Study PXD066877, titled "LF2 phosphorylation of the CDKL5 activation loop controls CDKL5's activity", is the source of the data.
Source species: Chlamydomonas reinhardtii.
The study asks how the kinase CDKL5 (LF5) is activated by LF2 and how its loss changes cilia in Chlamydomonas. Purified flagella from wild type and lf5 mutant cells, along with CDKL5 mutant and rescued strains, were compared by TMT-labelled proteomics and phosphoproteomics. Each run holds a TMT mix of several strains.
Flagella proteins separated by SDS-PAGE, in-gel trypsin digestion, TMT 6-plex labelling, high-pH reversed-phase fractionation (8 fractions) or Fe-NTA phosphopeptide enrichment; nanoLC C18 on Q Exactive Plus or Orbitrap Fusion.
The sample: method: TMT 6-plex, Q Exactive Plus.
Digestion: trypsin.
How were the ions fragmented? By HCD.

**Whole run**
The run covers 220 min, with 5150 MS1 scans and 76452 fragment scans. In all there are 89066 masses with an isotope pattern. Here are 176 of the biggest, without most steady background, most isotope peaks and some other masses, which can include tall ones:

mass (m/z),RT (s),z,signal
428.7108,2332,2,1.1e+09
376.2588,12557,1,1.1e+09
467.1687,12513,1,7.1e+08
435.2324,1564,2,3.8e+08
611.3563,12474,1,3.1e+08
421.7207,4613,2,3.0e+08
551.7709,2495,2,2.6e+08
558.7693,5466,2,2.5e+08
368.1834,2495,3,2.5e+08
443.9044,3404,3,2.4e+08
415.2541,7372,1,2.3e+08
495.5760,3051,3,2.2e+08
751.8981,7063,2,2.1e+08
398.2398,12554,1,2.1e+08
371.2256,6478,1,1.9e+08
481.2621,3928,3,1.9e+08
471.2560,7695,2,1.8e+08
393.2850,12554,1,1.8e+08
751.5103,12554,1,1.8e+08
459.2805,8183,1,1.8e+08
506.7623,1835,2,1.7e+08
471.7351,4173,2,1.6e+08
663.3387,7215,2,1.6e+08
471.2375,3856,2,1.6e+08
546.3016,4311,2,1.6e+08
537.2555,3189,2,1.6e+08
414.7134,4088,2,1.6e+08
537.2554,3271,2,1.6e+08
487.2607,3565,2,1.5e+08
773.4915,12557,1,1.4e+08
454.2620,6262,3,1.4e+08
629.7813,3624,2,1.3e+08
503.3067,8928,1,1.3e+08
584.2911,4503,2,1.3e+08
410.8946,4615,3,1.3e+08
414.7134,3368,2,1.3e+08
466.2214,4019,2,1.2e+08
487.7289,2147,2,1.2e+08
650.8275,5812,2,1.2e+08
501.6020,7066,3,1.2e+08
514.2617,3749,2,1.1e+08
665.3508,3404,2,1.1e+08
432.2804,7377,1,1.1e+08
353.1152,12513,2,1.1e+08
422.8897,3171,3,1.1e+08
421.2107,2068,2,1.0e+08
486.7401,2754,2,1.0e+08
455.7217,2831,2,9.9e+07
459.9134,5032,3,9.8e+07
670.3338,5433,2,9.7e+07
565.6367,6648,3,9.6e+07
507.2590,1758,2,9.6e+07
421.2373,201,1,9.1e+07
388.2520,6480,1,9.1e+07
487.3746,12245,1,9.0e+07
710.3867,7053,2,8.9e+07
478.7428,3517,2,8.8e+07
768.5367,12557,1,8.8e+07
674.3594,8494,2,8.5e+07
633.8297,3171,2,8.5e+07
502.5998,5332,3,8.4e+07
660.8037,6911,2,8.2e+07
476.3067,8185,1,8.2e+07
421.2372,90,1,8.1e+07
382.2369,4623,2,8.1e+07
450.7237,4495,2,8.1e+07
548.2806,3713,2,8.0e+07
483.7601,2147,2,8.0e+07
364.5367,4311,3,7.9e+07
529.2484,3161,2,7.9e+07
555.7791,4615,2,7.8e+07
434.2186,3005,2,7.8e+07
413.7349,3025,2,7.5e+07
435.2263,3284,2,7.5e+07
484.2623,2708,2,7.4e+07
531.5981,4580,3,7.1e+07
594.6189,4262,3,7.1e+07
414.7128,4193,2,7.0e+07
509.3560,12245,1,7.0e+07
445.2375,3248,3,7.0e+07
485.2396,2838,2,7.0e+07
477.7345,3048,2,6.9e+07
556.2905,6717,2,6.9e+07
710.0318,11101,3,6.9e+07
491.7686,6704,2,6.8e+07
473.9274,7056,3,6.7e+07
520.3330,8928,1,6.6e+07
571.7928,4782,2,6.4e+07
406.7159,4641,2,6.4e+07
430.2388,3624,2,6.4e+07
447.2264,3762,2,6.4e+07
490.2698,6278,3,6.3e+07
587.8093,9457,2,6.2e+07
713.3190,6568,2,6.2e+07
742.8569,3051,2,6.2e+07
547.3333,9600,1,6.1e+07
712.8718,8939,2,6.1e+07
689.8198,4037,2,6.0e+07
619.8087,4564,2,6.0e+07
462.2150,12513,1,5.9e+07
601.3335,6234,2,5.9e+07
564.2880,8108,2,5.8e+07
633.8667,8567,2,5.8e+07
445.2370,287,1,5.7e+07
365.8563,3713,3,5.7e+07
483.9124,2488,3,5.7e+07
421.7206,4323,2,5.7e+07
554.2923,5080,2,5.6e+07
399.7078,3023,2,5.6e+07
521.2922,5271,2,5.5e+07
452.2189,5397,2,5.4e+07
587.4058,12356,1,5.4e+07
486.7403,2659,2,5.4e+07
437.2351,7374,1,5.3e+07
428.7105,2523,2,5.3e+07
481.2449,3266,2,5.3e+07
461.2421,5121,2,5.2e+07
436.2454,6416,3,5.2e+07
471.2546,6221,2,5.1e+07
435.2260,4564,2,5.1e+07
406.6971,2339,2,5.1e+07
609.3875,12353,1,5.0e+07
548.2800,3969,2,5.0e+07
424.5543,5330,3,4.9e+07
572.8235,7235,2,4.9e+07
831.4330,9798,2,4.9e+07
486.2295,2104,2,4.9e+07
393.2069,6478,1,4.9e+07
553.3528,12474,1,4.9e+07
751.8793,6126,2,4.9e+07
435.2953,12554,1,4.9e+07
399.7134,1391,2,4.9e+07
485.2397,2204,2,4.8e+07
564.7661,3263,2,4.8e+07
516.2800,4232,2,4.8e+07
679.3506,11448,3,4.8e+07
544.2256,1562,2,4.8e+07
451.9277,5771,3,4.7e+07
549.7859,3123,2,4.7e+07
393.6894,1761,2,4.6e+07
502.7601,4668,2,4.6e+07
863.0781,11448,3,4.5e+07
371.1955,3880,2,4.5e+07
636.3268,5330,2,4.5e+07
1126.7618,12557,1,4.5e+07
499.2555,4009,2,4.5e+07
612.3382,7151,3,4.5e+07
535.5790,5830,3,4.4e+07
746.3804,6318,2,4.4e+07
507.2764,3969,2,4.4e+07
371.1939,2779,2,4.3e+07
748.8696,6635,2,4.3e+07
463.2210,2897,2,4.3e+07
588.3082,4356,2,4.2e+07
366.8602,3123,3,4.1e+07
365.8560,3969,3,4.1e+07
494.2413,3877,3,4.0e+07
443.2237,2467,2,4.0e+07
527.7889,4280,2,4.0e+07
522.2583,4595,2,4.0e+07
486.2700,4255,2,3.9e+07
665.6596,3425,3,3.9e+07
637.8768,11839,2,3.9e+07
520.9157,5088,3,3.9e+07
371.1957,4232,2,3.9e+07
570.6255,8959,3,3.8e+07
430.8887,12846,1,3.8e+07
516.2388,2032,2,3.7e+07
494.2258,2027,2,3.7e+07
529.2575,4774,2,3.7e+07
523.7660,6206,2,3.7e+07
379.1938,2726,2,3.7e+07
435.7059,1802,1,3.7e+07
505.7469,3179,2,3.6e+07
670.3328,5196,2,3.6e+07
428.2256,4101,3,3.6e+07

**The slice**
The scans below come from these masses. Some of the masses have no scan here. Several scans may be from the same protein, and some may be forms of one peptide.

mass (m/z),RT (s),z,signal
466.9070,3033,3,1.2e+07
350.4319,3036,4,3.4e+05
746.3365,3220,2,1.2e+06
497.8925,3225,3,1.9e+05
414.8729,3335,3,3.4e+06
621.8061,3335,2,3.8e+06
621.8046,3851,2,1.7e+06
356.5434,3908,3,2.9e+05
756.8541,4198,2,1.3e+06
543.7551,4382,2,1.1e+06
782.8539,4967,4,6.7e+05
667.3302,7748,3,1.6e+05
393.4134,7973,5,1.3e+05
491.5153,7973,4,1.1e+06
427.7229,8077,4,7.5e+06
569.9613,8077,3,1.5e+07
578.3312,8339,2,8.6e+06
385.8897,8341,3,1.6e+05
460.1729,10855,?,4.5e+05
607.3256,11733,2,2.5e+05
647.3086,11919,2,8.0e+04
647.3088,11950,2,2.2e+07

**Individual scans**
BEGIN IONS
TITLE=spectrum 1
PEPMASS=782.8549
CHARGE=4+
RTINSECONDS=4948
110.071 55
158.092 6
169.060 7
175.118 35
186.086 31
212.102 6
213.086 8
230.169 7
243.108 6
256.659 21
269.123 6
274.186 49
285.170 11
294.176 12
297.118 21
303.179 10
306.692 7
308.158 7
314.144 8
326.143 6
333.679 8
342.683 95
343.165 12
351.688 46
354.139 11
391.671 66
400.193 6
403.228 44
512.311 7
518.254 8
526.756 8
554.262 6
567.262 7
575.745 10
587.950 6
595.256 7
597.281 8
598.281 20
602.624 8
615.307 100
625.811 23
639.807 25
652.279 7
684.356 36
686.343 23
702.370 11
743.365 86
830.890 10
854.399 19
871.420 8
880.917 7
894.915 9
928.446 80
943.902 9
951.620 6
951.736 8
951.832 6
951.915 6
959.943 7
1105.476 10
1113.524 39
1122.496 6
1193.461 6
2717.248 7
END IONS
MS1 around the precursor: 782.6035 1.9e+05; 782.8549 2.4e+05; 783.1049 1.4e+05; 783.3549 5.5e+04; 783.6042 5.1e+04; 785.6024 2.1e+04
Leading candidate: unidentified

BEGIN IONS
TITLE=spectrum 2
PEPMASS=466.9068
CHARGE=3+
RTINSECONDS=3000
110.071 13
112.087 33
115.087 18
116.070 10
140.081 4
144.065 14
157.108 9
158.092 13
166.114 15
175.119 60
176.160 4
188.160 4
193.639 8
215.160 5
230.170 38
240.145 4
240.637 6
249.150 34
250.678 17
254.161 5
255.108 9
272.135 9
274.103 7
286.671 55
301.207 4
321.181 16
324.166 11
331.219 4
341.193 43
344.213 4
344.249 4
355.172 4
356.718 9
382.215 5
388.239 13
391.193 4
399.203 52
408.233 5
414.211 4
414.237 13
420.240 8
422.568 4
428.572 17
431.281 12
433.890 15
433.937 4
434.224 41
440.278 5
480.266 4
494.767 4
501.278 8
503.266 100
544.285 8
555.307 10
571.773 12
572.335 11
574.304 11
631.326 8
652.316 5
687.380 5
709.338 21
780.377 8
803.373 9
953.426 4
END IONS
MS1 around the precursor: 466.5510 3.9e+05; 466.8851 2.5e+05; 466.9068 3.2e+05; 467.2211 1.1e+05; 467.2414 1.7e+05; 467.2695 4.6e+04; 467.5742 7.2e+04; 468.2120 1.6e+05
Leading candidate: (tmt)-RADS(ph)VTERR
Confidence in the match: 0.98
Other possibilities: -
Source protein: Oda5p (ODA5, Q6JIY8)
Peak annotations: y1 175.119; y2 331.219; y2 2+ 166.114; b1 2+ 193.639; b3 572.335; b3 2+ 286.671; y1-H2O 157.108; y1-NH3 158.092; y4-NH3 544.285; b2-NH3 440.278; b3-NH3 555.307; b4-H3PO4 2+ 321.181; imm. R-NH3 112.087; cleaved tag 230.170

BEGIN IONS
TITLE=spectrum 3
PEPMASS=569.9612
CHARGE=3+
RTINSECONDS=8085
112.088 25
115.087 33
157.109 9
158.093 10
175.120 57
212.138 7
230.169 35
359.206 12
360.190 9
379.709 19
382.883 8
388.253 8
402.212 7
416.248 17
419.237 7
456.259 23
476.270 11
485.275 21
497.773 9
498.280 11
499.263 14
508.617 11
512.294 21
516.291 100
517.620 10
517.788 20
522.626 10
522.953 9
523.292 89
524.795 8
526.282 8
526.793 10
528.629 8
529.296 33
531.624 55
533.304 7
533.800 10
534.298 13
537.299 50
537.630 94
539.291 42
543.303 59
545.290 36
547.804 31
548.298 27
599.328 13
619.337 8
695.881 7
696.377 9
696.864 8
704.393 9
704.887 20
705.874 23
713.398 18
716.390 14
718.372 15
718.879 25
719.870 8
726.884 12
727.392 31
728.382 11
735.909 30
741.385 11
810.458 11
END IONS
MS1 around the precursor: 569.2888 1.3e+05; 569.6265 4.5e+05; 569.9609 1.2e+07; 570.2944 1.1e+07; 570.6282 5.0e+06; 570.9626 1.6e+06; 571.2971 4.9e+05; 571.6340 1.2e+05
Leading candidate: (tmt)-WEGRPRT(ph)PPFR
Confidence in the match: 0.99
Other possibilities: -
Source protein: Uncharacterized protein (CHLRE_14g611100v5, A0A2K3CX87)
Peak annotations: y1 175.120; y3 419.237; y4 516.291; b1 416.248; b2 545.290; b4 2+ 379.709; y1-H2O 157.109; y1-NH3 158.093; y3-NH3 402.212; y4-H2O 498.280; y4-NH3 499.263; y5-H3PO4 599.328; y9-H3PO4 2+ 533.304; b4-NH3 741.385; b6-NH3 2+ 497.773; b7-H3PO4 2+ 547.804; a1 388.253; precursor-H3PO4 3+ 537.299; imm. R-NH3 112.088; cleaved tag 230.169; precursor-H3PO4 3+ isotope 537.630

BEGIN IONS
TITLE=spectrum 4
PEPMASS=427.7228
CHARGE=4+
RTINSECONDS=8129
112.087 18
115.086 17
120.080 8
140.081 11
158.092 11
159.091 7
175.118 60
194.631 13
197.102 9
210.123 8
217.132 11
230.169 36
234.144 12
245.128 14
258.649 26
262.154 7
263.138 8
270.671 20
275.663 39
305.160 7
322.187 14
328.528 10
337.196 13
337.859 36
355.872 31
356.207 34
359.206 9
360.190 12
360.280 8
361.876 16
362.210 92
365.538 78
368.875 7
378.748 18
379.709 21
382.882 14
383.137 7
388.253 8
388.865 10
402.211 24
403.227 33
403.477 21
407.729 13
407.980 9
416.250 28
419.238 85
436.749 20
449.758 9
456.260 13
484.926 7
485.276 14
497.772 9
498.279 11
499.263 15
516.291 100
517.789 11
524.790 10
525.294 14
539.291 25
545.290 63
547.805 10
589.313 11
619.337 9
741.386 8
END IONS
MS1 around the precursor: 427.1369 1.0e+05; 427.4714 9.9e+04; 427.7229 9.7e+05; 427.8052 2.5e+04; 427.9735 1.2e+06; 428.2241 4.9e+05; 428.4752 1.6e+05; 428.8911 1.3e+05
Same neutral mass as scan 3, at another charge. Shared peaks include scan 3's b1, b2, b4 2+, y1, y3 and y4.
Leading candidate: (tmt)-WEGRPRT(ph)PPFR
Confidence in the match: 0.99
Other possibilities: -
Source protein: Uncharacterized protein (CHLRE_14g611100v5, A0A2K3CX87)
Peak annotations: y1 175.118; y2 322.187; y3 419.238; y3 2+ 210.123; y4 516.291; y4 2+ 258.649; b1 416.250; b2 545.290; b4 2+ 379.709; b6 3+ 337.859; y1-NH3 158.092; y2-NH3 305.160; y3-NH3 402.211; y4-H2O 498.279; y4-NH3 499.263; b4-NH3 741.386; b6-NH3 2+ 497.772; b7-H3PO4 2+ 547.805; a1 388.253; precursor-H3PO4 4+ 403.227; int(PF-CO) 217.132; int(PF) 245.128; imm. R-NH3 112.087; imm. F 120.080; imm. W 159.091; cleaved tag 230.169; precursor-H3PO4 4+ isotope 403.477

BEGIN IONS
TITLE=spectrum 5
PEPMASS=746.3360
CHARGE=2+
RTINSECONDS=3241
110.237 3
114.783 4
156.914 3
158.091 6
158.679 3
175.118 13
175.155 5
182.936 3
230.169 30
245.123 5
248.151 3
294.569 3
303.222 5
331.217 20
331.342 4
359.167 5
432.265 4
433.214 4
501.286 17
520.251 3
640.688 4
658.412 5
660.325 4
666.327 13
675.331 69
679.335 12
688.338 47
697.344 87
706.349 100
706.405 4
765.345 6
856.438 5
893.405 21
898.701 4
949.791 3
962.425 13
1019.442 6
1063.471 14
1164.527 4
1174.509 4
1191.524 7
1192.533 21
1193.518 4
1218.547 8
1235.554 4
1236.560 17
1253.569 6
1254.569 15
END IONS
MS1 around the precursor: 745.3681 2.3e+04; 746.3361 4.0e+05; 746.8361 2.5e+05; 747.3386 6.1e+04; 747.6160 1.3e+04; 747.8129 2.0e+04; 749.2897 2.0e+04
Leading candidate: (tmt)-TTS(ph)GAASSSGGGSR
Confidence in the match: 0.98
Other possibilities: -
Source protein: Protein kinase domain-containing protein (CHLRE_13g575300v5, A0A2K3D029)
Peak annotations: y1 175.118; y5 433.214; y6 520.251; y9 765.345; y11 893.405; b1 331.217; b2 432.265; y1-NH3 158.091; y2-NH3 245.123; y4-NH3 359.167; y12-H3PO4 962.425; y13-H3PO4 1063.471; b3-H3PO4 501.286; a1 303.222; precursor-H3PO4 2+ 697.344; cleaved tag 230.169

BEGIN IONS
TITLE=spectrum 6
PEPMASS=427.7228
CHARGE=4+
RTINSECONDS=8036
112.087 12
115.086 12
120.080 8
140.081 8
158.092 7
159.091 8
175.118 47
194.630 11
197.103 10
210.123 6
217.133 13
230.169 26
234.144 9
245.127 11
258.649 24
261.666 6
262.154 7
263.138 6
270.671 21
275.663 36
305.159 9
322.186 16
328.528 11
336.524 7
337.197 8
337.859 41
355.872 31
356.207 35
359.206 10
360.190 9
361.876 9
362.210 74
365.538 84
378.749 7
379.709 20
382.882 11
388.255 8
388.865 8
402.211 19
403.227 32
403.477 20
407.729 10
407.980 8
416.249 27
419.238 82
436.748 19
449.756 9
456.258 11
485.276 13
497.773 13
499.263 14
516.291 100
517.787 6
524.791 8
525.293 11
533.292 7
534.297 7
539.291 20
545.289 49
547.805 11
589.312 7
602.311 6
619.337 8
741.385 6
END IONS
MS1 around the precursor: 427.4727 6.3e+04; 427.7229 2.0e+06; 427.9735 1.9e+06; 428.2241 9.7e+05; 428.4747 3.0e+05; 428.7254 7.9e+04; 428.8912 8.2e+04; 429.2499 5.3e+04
The same precursor as scan 4, but 2 min earlier. The peaks in common include that scan's b4 2+, b6 3+, y1, y2, y3, y3 2+, y4 and y4 2+.
Leading candidate: (tmt)-WEGRPRT(ph)PPFR
Confidence in the match: 0.99
Other possibilities: -
Source protein: Uncharacterized protein (CHLRE_14g611100v5, A0A2K3CX87)
Peak annotations: y1 175.118; y2 322.186; y3 419.238; y3 2+ 210.123; y4 516.291; y4 2+ 258.649; b1 416.249; b2 545.289; b3 602.311; b4 2+ 379.709; b6 3+ 337.859; y1-NH3 158.092; y2-NH3 305.159; y3-NH3 402.211; y4-NH3 499.263; b4-NH3 741.385; b6-NH3 2+ 497.773; b7-H3PO4 2+ 547.805; a1 388.255; precursor-H3PO4 4+ 403.227; int(PF-CO) 217.133; int(PF) 245.127; imm. R-NH3 112.087; imm. F 120.080; imm. W 159.091; cleaved tag 230.169; precursor-H3PO4 4+ isotope 403.477

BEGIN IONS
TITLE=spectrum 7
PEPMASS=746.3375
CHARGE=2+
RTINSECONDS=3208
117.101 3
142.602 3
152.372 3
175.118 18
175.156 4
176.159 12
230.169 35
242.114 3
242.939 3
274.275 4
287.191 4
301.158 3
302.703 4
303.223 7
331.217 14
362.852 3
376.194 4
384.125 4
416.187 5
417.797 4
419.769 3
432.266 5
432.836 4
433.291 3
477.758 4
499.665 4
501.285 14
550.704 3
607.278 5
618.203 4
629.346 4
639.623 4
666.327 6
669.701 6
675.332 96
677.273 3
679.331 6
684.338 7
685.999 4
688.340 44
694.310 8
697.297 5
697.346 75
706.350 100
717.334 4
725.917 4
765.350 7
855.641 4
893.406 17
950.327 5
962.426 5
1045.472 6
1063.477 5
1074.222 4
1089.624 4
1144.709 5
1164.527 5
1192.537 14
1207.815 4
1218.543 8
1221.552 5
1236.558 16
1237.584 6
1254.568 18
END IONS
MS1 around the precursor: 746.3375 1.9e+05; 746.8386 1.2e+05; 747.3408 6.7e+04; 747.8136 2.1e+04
Same precursor as scan 5. Recurring here: that scan's b1, b2, y1, y9 and y11.
Leading candidate: (tmt)-TTS(ph)GAASSSGGGSR
Confidence in the match: 0.98
Other possibilities: -
Source protein: Protein kinase domain-containing protein (CHLRE_13g575300v5, A0A2K3D029)
Peak annotations: y1 175.118; y4 376.194; y7 607.278; y8 694.310; y9 765.350; y11 893.406; b1 331.217; b2 432.266; y3-H2O 301.158; y5-NH3 416.187; y12-H3PO4 962.426; y13-H3PO4 1063.477; b3-H3PO4 501.285; b5-H3PO4 629.346; a1 303.223; precursor-H3PO4 2+ 697.346; cleaved tag 230.169

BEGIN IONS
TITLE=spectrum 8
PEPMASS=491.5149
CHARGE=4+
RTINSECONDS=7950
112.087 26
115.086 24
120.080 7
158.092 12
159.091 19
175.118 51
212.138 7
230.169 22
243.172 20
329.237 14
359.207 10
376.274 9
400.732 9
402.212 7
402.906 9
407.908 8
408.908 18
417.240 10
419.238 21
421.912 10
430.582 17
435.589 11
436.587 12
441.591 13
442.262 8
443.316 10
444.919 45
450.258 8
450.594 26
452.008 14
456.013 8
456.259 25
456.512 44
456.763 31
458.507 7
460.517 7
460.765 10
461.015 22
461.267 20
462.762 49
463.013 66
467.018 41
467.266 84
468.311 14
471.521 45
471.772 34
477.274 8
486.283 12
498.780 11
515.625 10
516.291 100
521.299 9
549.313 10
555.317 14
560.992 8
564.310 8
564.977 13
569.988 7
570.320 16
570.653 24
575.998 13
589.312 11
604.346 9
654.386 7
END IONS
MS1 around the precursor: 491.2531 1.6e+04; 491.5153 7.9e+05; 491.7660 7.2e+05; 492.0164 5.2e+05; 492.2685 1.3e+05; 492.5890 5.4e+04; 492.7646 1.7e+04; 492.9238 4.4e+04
Relative to scan 4, the neutral mass is about 255.17 Da heavier. Recurring here: that scan's y1, y3 and y4.
Leading candidate: (tmt)-VRWEGRPRT(ph)PPFR
Confidence in the match: 0.99
Other possibilities: -
Source protein: Uncharacterized protein (CHLRE_14g611100v5, A0A2K3CX87)
Peak annotations: y1 175.118; y3 419.238; y4 516.291; b1 329.237; b2 2+ 243.172; b4 2+ 400.732; y1-NH3 158.092; y3-NH3 402.212; b2-NH3 468.311; b3-NH3 654.386; b6-NH3 2+ 498.780; precursor-H3PO4 4+ 467.018; imm. R-NH3 112.087; imm. F 120.080; imm. W 159.091; cleaved tag 230.169; precursor-H3PO4 4+ isotope 467.266

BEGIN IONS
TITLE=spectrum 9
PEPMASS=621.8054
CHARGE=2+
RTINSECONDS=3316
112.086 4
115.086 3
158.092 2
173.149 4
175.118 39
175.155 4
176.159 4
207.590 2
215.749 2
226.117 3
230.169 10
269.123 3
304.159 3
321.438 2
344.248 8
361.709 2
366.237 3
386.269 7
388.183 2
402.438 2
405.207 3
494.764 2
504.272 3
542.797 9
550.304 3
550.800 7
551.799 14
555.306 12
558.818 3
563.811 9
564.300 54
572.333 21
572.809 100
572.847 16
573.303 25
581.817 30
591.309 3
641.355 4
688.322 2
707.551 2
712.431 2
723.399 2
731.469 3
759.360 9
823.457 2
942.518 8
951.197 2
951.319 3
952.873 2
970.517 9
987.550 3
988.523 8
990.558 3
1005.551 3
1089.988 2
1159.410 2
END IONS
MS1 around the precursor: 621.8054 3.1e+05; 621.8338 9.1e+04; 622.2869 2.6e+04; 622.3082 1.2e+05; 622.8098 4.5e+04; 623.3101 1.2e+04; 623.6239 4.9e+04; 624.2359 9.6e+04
Leading candidate: (tmt)-RADS(ph)VTER
Confidence in the match: 0.99
Other possibilities: -
Source protein: Oda5p (ODA5, Q6JIY8)
Peak annotations: y1 175.118; y2 304.159; y3 405.207; y4 504.272; b1 386.269; b3 572.333; y1-NH3 158.092; y3-NH3 388.183; y6-H3PO4 688.322; y7-H3PO4 759.360; b3-NH3 555.306; b4-H3PO4 641.355; b7-H3PO4 970.517; precursor-H3PO4 2+ 572.809; imm. R-NH3 112.086; cleaved tag 230.169

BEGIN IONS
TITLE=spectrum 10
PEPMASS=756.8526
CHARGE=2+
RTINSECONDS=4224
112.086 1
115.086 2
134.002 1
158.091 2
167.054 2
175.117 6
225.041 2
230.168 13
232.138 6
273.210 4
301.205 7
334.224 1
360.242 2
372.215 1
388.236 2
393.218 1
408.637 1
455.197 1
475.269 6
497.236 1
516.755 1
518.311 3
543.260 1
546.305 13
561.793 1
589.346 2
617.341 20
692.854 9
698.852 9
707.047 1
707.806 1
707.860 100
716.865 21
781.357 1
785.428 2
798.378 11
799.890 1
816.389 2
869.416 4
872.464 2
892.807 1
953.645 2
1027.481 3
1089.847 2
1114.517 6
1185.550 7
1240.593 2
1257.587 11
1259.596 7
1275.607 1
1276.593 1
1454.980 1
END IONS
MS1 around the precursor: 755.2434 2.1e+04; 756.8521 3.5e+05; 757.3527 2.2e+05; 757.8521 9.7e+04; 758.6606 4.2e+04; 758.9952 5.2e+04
Leading candidate: (tmt)-ASSAAPASAGGGS(ph)GR
Confidence in the match: 0.98
Other possibilities: -
Source protein: Uncharacterized protein (CHLRE_01g045950v5, A0A2K3E7R2)
Peak annotations: y1 175.117; y2 232.138; b1 301.205; b2 388.236; b3 475.269; b4 546.305; b5 617.341; b7 785.428; b8 872.464; y1-NH3 158.091; y7-H3PO4 543.260; y10-H3PO4 798.378; y11-H3PO4 869.416; y13-H3PO4 1027.481; y14-H3PO4 1114.517; b14-H3PO4 1240.593; a1 273.210; a2 360.242; a4 518.311; a5 589.346; precursor-H3PO4 2+ 707.860; imm. R-NH3 112.086; cleaved tag 230.168

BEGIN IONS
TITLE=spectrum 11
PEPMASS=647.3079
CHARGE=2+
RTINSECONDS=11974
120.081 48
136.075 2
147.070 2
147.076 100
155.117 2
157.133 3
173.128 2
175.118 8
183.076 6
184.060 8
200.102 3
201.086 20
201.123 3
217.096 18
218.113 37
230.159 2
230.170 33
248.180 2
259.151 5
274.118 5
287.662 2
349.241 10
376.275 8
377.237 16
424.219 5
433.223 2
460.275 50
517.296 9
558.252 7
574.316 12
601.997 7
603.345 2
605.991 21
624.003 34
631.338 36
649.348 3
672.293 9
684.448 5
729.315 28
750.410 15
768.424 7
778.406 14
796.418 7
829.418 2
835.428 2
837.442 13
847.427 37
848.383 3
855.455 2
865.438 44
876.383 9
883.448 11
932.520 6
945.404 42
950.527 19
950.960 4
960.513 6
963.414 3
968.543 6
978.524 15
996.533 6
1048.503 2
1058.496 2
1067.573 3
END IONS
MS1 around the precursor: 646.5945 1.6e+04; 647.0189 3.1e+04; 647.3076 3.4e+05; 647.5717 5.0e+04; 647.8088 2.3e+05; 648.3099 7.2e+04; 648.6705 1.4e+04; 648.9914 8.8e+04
Leading candidate: (tmt)-FT(ph)GGGFSLAQ
Confidence in the match: 0.99
Other possibilities: -
Source protein: Cilia- and flagella-associated protein 58 central coiled coil domain-containing protein (CHLRE_13g584400v5, A8HUA7)
Peak annotations: y1 147.076; y2 218.113; b1 377.237; b2 558.252; b4 672.293; b5 729.315; b6 876.383; b7 963.414; y2-H2O 200.102; y2-NH3 201.086; b2-H3PO4 460.275; b3-H3PO4 517.296; b4-H3PO4 574.316; b5-H3PO4 631.338; b6-H3PO4 778.406; b7-H3PO4 865.438; b7-H2O 945.404; b8-H3PO4 978.524; b8-H2O 1058.496; a1 349.241; a6 848.383; int(SL-CO) 173.128; int(SL) 201.123; imm. F 120.081; cleaved tag 230.170

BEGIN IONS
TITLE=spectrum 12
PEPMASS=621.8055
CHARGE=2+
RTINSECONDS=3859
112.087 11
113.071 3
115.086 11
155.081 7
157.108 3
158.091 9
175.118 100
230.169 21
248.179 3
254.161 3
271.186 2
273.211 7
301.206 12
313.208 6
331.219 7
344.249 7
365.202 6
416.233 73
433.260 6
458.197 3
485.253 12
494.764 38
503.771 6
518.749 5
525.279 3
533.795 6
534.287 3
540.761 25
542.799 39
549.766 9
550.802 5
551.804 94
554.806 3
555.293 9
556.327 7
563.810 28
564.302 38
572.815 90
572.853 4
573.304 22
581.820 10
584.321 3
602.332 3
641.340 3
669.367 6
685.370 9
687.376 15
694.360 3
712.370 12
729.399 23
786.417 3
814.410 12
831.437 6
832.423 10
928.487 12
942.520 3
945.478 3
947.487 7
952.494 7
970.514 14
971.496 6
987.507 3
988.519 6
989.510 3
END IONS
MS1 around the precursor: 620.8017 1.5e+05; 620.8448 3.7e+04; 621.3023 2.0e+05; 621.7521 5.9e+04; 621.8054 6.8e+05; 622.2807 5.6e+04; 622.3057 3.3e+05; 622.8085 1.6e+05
Against scan 2, this peptide measures about 156.10 Da lighter. Recurring here: scan 2's y1 and y2. Shifted by that mass: scan 2's b3 to 416.233 (b2 here).
Leading candidate: (tmt)-ADSVT(ph)ERR
Confidence in the match: 0.65
Other possibilities: (tmt)-ADS(ph)VTERR - 0.25
Source protein: Oda5p (ODA5, Q6JIY8)
Peak annotations, assuming the first: y1 175.118; y2 331.219; b1 301.206; b2 416.233; b4 602.332; y1-H2O 157.108; y1-NH3 158.091; y2-H2O 313.208; y6-H3PO4 729.399; y6-H3PO4 2+ 365.202; b3-H2O 485.253; b4-H2O 584.321; b5-H3PO4 685.370; b6-H3PO4 814.410; b7-H3PO4 970.514; a1 273.211; precursor-H3PO4 2+ 572.815; imm. R-NH3 112.087; cleaved tag 230.169

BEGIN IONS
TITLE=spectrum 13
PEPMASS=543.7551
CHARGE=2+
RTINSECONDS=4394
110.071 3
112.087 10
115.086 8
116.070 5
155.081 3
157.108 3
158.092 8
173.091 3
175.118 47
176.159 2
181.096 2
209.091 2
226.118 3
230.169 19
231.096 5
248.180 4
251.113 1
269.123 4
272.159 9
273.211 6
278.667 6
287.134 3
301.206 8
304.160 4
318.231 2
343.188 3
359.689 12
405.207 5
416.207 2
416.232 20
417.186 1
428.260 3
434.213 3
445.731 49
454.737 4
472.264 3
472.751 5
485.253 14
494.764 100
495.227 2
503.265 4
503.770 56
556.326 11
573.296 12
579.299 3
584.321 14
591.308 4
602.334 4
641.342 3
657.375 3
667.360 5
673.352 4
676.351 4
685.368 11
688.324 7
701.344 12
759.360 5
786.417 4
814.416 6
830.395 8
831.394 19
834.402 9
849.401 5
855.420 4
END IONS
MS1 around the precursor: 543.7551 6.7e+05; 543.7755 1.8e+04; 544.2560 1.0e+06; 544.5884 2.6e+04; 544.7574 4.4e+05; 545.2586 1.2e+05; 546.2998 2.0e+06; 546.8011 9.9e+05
Compared with scan 9, this peptide measures about 156.10 Da lighter. The peaks in common include that scan's y1, y2 and y3. Moved by the same mass: scan 9's b3 to 416.232 (b2 here).
Leading candidate: (tmt)-ADS(ph)VTER
Confidence in the match: 0.85
Other possibilities: (tmt)-ADSVT(ph)ER - 0.10
Source protein: Oda5p (ODA5, Q6JIY8)
Peak annotations, assuming the first: y1 175.118; y2 304.160; y3 405.207; b1 301.206; b2 416.232; y1-H2O 157.108; y1-NH3 158.092; y2-NH3 287.134; y5-H3PO4 573.296; y6-H3PO4 688.324; b3-H3PO4 485.253; b4-H3PO4 584.321; b5-H3PO4 685.368; b6-H3PO4 814.416; a1 273.211; precursor-H3PO4 2+ 494.764; int(TE) 231.096; imm. R-NH3 112.087; cleaved tag 230.169

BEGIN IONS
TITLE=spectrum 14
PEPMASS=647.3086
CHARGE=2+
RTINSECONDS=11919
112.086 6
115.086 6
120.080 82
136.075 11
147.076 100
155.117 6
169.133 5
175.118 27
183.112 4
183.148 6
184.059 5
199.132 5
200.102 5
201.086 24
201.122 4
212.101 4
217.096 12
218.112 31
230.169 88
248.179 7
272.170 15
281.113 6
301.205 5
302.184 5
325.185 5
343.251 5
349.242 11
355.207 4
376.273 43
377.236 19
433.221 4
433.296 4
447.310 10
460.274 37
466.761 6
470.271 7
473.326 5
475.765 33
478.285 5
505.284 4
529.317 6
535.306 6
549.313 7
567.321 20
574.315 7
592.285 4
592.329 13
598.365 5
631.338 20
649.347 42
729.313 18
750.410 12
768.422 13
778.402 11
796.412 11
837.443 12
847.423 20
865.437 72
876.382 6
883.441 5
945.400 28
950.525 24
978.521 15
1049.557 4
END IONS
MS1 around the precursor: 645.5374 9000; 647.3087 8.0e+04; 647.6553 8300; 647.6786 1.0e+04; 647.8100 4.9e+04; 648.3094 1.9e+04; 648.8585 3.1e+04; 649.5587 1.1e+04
Same precursor as scan 11. A modification may sit on another residue here, which would move the fragments between the two sites. The peaks in common include scan 11's b1, y1 and y2.
Leading candidate: (tmt)-FTGGGFS(ph)LAQ
Confidence in the match: 0.60
Other possibilities: (tmt)-FT(ph)GGGFSLAQ - 0.40
Source protein: Cilia- and flagella-associated protein 58 central coiled coil domain-containing protein (CHLRE_13g584400v5, A8HUA7)
Peak annotations, assuming the first: y1 147.076; y2 218.112; b1 377.236; b2 478.285; b3 535.306; b4 592.329; b5 649.347; b6 796.412; y2-H2O 200.102; y2-NH3 201.086; b2-H2O 460.274; b4-H2O 574.315; b5-H2O 631.338; b6-H2O 778.402; b7-H3PO4 865.437; b7-H2O 945.400; b8-H3PO4 978.521; b9-H3PO4 1049.557; a1 349.242; a6 768.422; imm. F 120.080; cleaved tag 230.169

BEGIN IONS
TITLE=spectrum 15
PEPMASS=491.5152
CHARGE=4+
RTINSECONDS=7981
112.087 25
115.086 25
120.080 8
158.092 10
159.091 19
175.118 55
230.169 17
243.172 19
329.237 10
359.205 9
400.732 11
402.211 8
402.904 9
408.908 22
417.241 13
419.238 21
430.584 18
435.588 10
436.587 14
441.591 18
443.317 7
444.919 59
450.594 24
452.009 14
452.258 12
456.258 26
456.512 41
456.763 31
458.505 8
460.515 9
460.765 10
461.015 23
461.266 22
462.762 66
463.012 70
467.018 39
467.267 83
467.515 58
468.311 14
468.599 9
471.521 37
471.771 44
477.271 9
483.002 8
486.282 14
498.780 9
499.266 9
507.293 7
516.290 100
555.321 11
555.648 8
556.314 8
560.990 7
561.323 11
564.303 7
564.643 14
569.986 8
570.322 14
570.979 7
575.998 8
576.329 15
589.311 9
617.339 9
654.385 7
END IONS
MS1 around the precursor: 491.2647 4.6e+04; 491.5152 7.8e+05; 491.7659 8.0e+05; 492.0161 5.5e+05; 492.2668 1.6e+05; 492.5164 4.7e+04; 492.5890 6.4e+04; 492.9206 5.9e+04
The same precursor as scan 8. Shared peaks include that scan's b1, b2 2+, b4 2+, y1, y3 and y4.
Leading candidate: (tmt)-VRWEGRPRT(ph)PPFR
Confidence in the match: 0.99
Other possibilities: -
Source protein: Uncharacterized protein (CHLRE_14g611100v5, A0A2K3CX87)
Peak annotations: y1 175.118; y3 419.238; y4 516.290; b1 329.237; b2 2+ 243.172; b4 2+ 400.732; b6 2+ 507.293; y1-NH3 158.092; y3-NH3 402.211; y4-NH3 499.266; b2-NH3 468.311; b3-NH3 654.385; b6-NH3 2+ 498.780; precursor-H3PO4 4+ 467.018; imm. R-NH3 112.087; imm. F 120.080; imm. W 159.091; cleaved tag 230.169; precursor-H3PO4 4+ isotope 467.267; precursor-H3PO4 4+ 2nd isotope 467.515

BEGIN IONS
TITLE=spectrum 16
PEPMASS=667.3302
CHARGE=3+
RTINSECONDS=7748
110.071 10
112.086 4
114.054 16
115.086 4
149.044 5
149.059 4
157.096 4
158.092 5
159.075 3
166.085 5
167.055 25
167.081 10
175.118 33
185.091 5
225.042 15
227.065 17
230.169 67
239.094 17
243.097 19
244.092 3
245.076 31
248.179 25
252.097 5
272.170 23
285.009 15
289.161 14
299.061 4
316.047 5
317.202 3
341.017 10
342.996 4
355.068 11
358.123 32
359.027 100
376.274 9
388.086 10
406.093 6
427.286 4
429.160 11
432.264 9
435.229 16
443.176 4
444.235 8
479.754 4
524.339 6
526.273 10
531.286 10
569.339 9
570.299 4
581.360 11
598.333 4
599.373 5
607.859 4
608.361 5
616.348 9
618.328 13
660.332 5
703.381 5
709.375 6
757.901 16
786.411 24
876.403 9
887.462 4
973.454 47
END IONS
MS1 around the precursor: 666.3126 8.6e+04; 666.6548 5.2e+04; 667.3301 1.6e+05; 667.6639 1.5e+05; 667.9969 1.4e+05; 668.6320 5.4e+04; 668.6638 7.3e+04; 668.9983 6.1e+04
Leading candidate: (ac)-AEDAGPSK(tmt)PSEELENR
Confidence in the match: 0.99
Other possibilities: -
Source protein: Cilia- and flagella-associated protein 58 central coiled coil domain-containing protein (CHLRE_13g584400v5, A8HUA7)
Peak annotations: y1 175.118; y2 289.161; y4 531.286; y5 660.332; y7 876.403; y8 973.454; y10 2+ 709.375; y11 2+ 757.901; y12 2+ 786.411; b1 114.054; b2 243.097; b3 358.123; b4 429.160; y1-NH3 158.092; int(DAG) 244.092; int(PSEE) 443.176; int(GPSK(tmt)) 599.373; imm. R-NH3 112.086; cleaved tag 230.169

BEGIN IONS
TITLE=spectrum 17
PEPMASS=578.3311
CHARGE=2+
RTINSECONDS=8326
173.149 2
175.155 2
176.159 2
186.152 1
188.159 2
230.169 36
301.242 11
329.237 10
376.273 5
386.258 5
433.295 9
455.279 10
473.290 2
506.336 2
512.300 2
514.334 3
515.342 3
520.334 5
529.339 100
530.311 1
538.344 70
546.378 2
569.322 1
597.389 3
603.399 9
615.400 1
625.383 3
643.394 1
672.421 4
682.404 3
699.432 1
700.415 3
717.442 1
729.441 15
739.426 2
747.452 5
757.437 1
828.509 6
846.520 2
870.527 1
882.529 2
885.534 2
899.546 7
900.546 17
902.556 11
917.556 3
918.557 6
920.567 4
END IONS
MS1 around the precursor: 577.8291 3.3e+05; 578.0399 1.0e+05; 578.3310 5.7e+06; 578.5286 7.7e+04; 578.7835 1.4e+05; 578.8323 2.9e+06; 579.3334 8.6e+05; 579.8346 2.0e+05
Leading candidate: (tmt)-VGS(ph)GLGK(tmt)
Confidence in the match: 0.99
Other possibilities: -
Source protein: Oda5p (ODA5, Q6JIY8)
Peak annotations: y1 376.273; y2 433.295; y3 546.378; y4 603.399; b1 329.237; b2 386.258; y5-H3PO4 672.421; y6-H3PO4 729.441; b3-H3PO4 455.279; b4-H3PO4 512.300; b5-H3PO4 625.383; b6-H3PO4 682.404; a1 301.242; precursor-H3PO4 2+ 529.339; precursor-H2O 2+ 569.322; cleaved tag 230.169

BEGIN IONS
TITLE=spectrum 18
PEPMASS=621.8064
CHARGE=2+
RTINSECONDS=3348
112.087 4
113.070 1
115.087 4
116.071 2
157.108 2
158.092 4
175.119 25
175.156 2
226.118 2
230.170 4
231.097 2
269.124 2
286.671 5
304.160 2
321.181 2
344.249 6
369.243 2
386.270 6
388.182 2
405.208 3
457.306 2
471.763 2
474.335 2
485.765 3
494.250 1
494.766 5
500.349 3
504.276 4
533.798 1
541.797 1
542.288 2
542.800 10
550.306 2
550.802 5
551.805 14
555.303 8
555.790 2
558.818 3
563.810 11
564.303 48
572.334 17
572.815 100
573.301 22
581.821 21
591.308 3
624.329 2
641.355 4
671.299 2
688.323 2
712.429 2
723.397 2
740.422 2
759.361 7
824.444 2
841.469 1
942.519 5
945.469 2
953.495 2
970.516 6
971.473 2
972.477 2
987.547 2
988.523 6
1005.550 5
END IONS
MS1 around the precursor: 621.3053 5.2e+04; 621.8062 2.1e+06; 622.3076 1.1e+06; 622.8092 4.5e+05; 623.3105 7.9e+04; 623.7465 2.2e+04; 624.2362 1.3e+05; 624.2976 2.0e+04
Same precursor as scan 9. The peaks in common include scan 9's b1, b3, y1, y2, y3 and y4.
Leading candidate: (tmt)-RADS(ph)VTER
Confidence in the match: 0.99
Other possibilities: -
Source protein: Oda5p (ODA5, Q6JIY8)
Peak annotations: y1 175.119; y2 304.160; y3 405.208; y4 504.276; b1 386.270; b2 457.306; b3 572.334; y1-H2O 157.108; y1-NH3 158.092; y3-NH3 388.182; y5-H3PO4 573.301; y6-H3PO4 688.323; y7-H3PO4 759.361; b3-NH3 555.303; b4-H3PO4 641.355; b4-H3PO4 2+ 321.181; b5-H3PO4 740.422; b6-H3PO4 841.469; b7-H3PO4 970.516; b7-H3PO4 2+ 485.765; precursor-H3PO4 2+ 572.815; int(TE) 231.097; imm. R-NH3 112.087; cleaved tag 230.170

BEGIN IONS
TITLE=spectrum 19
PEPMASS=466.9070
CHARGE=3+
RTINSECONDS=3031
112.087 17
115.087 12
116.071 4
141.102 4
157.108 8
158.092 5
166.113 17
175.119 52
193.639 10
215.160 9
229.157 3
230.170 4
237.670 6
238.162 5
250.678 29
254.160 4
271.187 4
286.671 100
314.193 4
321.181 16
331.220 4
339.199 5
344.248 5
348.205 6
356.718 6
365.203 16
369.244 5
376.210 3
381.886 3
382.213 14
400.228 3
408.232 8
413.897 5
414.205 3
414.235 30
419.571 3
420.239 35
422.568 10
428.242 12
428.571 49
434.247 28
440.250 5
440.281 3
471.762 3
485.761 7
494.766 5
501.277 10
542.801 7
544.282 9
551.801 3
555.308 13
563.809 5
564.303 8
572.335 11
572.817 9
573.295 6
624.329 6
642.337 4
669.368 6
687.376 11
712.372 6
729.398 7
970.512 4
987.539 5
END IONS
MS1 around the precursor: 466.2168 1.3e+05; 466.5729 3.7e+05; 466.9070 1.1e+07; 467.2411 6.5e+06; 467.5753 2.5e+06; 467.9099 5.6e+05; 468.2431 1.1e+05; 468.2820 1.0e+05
The same precursor as scan 2. The peaks in common include that scan's b1 2+, b3, b3 2+, y1, y2 and y2 2+.
Leading candidate: (tmt)-RADS(ph)VTERR
Confidence in the match: 0.99
Other possibilities: -
Source protein: Oda5p (ODA5, Q6JIY8)
Peak annotations: y1 175.119; y2 331.220; y2 2+ 166.113; b1 2+ 193.639; b2 2+ 229.157; b3 572.335; b3 2+ 286.671; y1-H2O 157.108; y1-NH3 158.092; y2-NH3 314.193; y4-NH3 544.282; y6-H3PO4 729.398; y6-H3PO4 2+ 365.203; b2-NH3 440.281; b3-NH3 555.308; b4-H3PO4 2+ 321.181; b7-H3PO4 970.512; b7-H3PO4 2+ 485.761; b8-H3PO4 2+ 563.809; precursor-H3PO4 3+ 434.247; imm. R-NH3 112.087; cleaved tag 230.170

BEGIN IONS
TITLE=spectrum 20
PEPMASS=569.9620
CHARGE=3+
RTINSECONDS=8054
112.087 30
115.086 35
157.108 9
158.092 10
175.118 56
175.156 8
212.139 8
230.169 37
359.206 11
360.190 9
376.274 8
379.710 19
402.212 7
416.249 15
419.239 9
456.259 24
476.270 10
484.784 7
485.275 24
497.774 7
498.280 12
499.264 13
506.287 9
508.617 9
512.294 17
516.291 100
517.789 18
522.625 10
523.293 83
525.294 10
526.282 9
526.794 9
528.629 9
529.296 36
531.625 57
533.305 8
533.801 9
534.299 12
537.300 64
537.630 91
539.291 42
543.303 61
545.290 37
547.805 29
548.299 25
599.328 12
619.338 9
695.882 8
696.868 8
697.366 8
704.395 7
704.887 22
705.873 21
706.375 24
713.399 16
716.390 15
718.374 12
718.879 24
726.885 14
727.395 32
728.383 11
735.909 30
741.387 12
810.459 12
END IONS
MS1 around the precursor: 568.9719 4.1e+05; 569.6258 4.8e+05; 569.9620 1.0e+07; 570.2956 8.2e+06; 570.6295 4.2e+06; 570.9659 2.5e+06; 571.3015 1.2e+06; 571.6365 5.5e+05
The same neutral mass as scan 4, at another charge. The peaks in common include that scan's b1, b2, b4 2+, y1, y3 and y4.
Leading candidate: (tmt)-WEGRPRT(ph)PPFR
Confidence in the match: 0.99
Other possibilities: -
Source protein: Uncharacterized protein (CHLRE_14g611100v5, A0A2K3CX87)
Peak annotations: y1 175.118; y3 419.239; y4 516.291; b1 416.249; b2 545.290; b4 2+ 379.710; b6 2+ 506.287; y1-H2O 157.108; y1-NH3 158.092; y3-NH3 402.212; y4-H2O 498.280; y4-NH3 499.264; y5-H3PO4 599.328; y9-H3PO4 2+ 533.305; b4-NH3 741.387; b6-NH3 2+ 497.774; b7-H3PO4 2+ 547.805; precursor-H3PO4 3+ 537.300; imm. R-NH3 112.087; cleaved tag 230.169; precursor-H3PO4 3+ isotope 537.630

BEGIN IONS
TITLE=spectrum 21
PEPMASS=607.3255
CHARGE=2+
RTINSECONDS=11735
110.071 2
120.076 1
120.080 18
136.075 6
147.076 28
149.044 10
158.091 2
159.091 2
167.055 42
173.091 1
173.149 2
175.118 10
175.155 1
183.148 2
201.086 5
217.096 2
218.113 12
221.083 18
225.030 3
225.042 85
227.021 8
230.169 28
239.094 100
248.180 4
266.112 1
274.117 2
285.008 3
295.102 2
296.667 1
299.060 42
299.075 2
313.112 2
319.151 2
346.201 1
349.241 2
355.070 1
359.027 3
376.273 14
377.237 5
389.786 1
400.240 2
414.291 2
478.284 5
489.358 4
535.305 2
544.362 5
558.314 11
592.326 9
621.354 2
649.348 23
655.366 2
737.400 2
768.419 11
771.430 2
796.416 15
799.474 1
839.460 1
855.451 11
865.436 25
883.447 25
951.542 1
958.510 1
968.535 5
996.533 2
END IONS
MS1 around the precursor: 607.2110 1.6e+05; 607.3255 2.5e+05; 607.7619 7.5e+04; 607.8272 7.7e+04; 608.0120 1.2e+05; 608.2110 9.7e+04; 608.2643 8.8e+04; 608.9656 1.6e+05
Against scan 11, the neutral mass is about 79.96 Da lighter. Shared peaks include scan 11's b1, y1 and y2. Shifted by that mass: scan 11's b2 to 478.284, b4 to 592.326, b5 to 649.348, b6 to 796.416, b7 to 883.447.
Leading candidate: (tmt)-FTGGGFSLAQ
Confidence in the match: 0.99
Other possibilities: -
Source protein: Cilia- and flagella-associated protein 58 central coiled coil domain-containing protein (CHLRE_13g584400v5, A8HUA7)
Peak annotations: y1 147.076; y2 218.113; b1 377.237; b2 478.284; b3 535.305; b4 592.326; b5 649.348; b6 796.416; b7 883.447; b8 996.533; y2-NH3 201.086; b7-H2O 865.436; a1 349.241; a5 621.354; a6 768.419; a7 855.451; a8 968.535; imm. F 120.080; cleaved tag 230.169

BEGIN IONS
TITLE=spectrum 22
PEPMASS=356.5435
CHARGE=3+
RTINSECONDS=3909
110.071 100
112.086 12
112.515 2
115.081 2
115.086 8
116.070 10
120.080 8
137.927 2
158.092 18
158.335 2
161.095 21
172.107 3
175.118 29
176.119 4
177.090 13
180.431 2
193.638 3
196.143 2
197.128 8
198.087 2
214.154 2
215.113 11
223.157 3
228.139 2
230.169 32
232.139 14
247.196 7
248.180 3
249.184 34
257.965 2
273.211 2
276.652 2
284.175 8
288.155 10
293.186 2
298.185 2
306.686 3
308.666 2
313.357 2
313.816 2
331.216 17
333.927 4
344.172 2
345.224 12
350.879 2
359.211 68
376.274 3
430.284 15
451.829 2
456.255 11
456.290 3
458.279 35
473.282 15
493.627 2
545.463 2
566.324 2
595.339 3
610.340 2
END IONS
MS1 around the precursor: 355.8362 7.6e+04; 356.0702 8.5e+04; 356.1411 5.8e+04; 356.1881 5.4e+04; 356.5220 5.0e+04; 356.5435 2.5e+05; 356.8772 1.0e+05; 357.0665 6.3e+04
Leading candidate: (tmt)-EVHQLGR
Confidence in the match: 0.99
Other possibilities: -
Source protein: Cilia- and flagella-associated protein 58 central coiled coil domain-containing protein (CHLRE_13g584400v5, A8HUA7)
Peak annotations: y1 175.118; y2 232.139; y3 345.224; y4 473.282; y5 610.340; b1 359.211; b2 458.279; b3 595.339; y1-NH3 158.092; y2-NH3 215.113; y4-NH3 456.255; a1 331.216; a2 430.284; imm. H 110.071; imm. R-NH3 112.086; cleaved tag 230.169

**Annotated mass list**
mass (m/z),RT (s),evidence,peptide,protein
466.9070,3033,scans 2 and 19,(tmt)-RADS(ph)VTERR,ODA5
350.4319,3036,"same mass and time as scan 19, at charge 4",(tmt)-RADS(ph)VTERR,ODA5
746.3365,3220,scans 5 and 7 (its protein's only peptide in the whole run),(tmt)-TTS(ph)GAASSSGGGSR,Protein kinase domain-containing protein (A0A2K3D029) (rests on one peptide)
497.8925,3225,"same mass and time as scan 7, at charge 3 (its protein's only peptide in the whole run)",(tmt)-TTS(ph)GAASSSGGGSR,Protein kinase domain-containing protein (A0A2K3D029) (rests on one peptide)
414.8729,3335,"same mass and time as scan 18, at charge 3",(tmt)-RADS(ph)VTER,ODA5
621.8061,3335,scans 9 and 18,(tmt)-RADS(ph)VTER,ODA5
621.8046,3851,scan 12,(tmt)-ADSVT(ph)ERR (site uncertain),ODA5
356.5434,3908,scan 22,(tmt)-EVHQLGR,Cilia- and flagella-associated protein 58 central coiled coil domain-containing protein (A8HUA7)
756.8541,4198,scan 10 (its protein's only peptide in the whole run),(tmt)-ASSAAPASAGGGS(ph)GR,Uncharacterized protein (A0A2K3E7R2) (rests on one peptide)
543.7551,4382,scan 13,(tmt)-ADS(ph)VTER (site uncertain),ODA5
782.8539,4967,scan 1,not assigned,-
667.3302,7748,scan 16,(ac)-AEDAGPSK(tmt)PSEELENR,Cilia- and flagella-associated protein 58 central coiled coil domain-containing protein (A8HUA7)
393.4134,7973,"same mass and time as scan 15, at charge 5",(tmt)-VRWEGRPRT(ph)PPFR,Uncharacterized protein (A0A2K3CX87)
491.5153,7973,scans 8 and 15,(tmt)-VRWEGRPRT(ph)PPFR,Uncharacterized protein (A0A2K3CX87)
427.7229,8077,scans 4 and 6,(tmt)-WEGRPRT(ph)PPFR,Uncharacterized protein (A0A2K3CX87)
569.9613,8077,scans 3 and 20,(tmt)-WEGRPRT(ph)PPFR,Uncharacterized protein (A0A2K3CX87)
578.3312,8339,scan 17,(tmt)-VGS(ph)GLGK(tmt),ODA5
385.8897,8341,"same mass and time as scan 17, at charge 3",(tmt)-VGS(ph)GLGK(tmt),ODA5
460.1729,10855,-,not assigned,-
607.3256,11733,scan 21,(tmt)-FTGGGFSLAQ,Cilia- and flagella-associated protein 58 central coiled coil domain-containing protein (A8HUA7)
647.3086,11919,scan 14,(tmt)-FTGGGFS(ph)LAQ (site uncertain),Cilia- and flagella-associated protein 58 central coiled coil domain-containing protein (A8HUA7)
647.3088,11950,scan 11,(tmt)-FT(ph)GGGFSLAQ,Cilia- and flagella-associated protein 58 central coiled coil domain-containing protein (A8HUA7)

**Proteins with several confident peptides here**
- Scans 2, 9, 12, 13, 17, 18 and 19: 5 peptides of Oda5p (ODA5, Q6JIY8). These scans cover residues 387-395 and 597-603 of its 652 residues.
- Scans 3, 4, 6, 8, 15 and 20: 2 peptides of Uncharacterized protein (CHLRE_14g611100v5, A0A2K3CX87). These scans cover residues 89-101 of its 479 residues.
- Scans 11, 14, 16, 21 and 22: 3 peptides of Cilia- and flagella-associated protein 58 central coiled coil domain-containing protein (CHLRE_13g584400v5, A8HUA7). These scans cover residues 2-17, 685-691 and 859-868 of its 868 residues.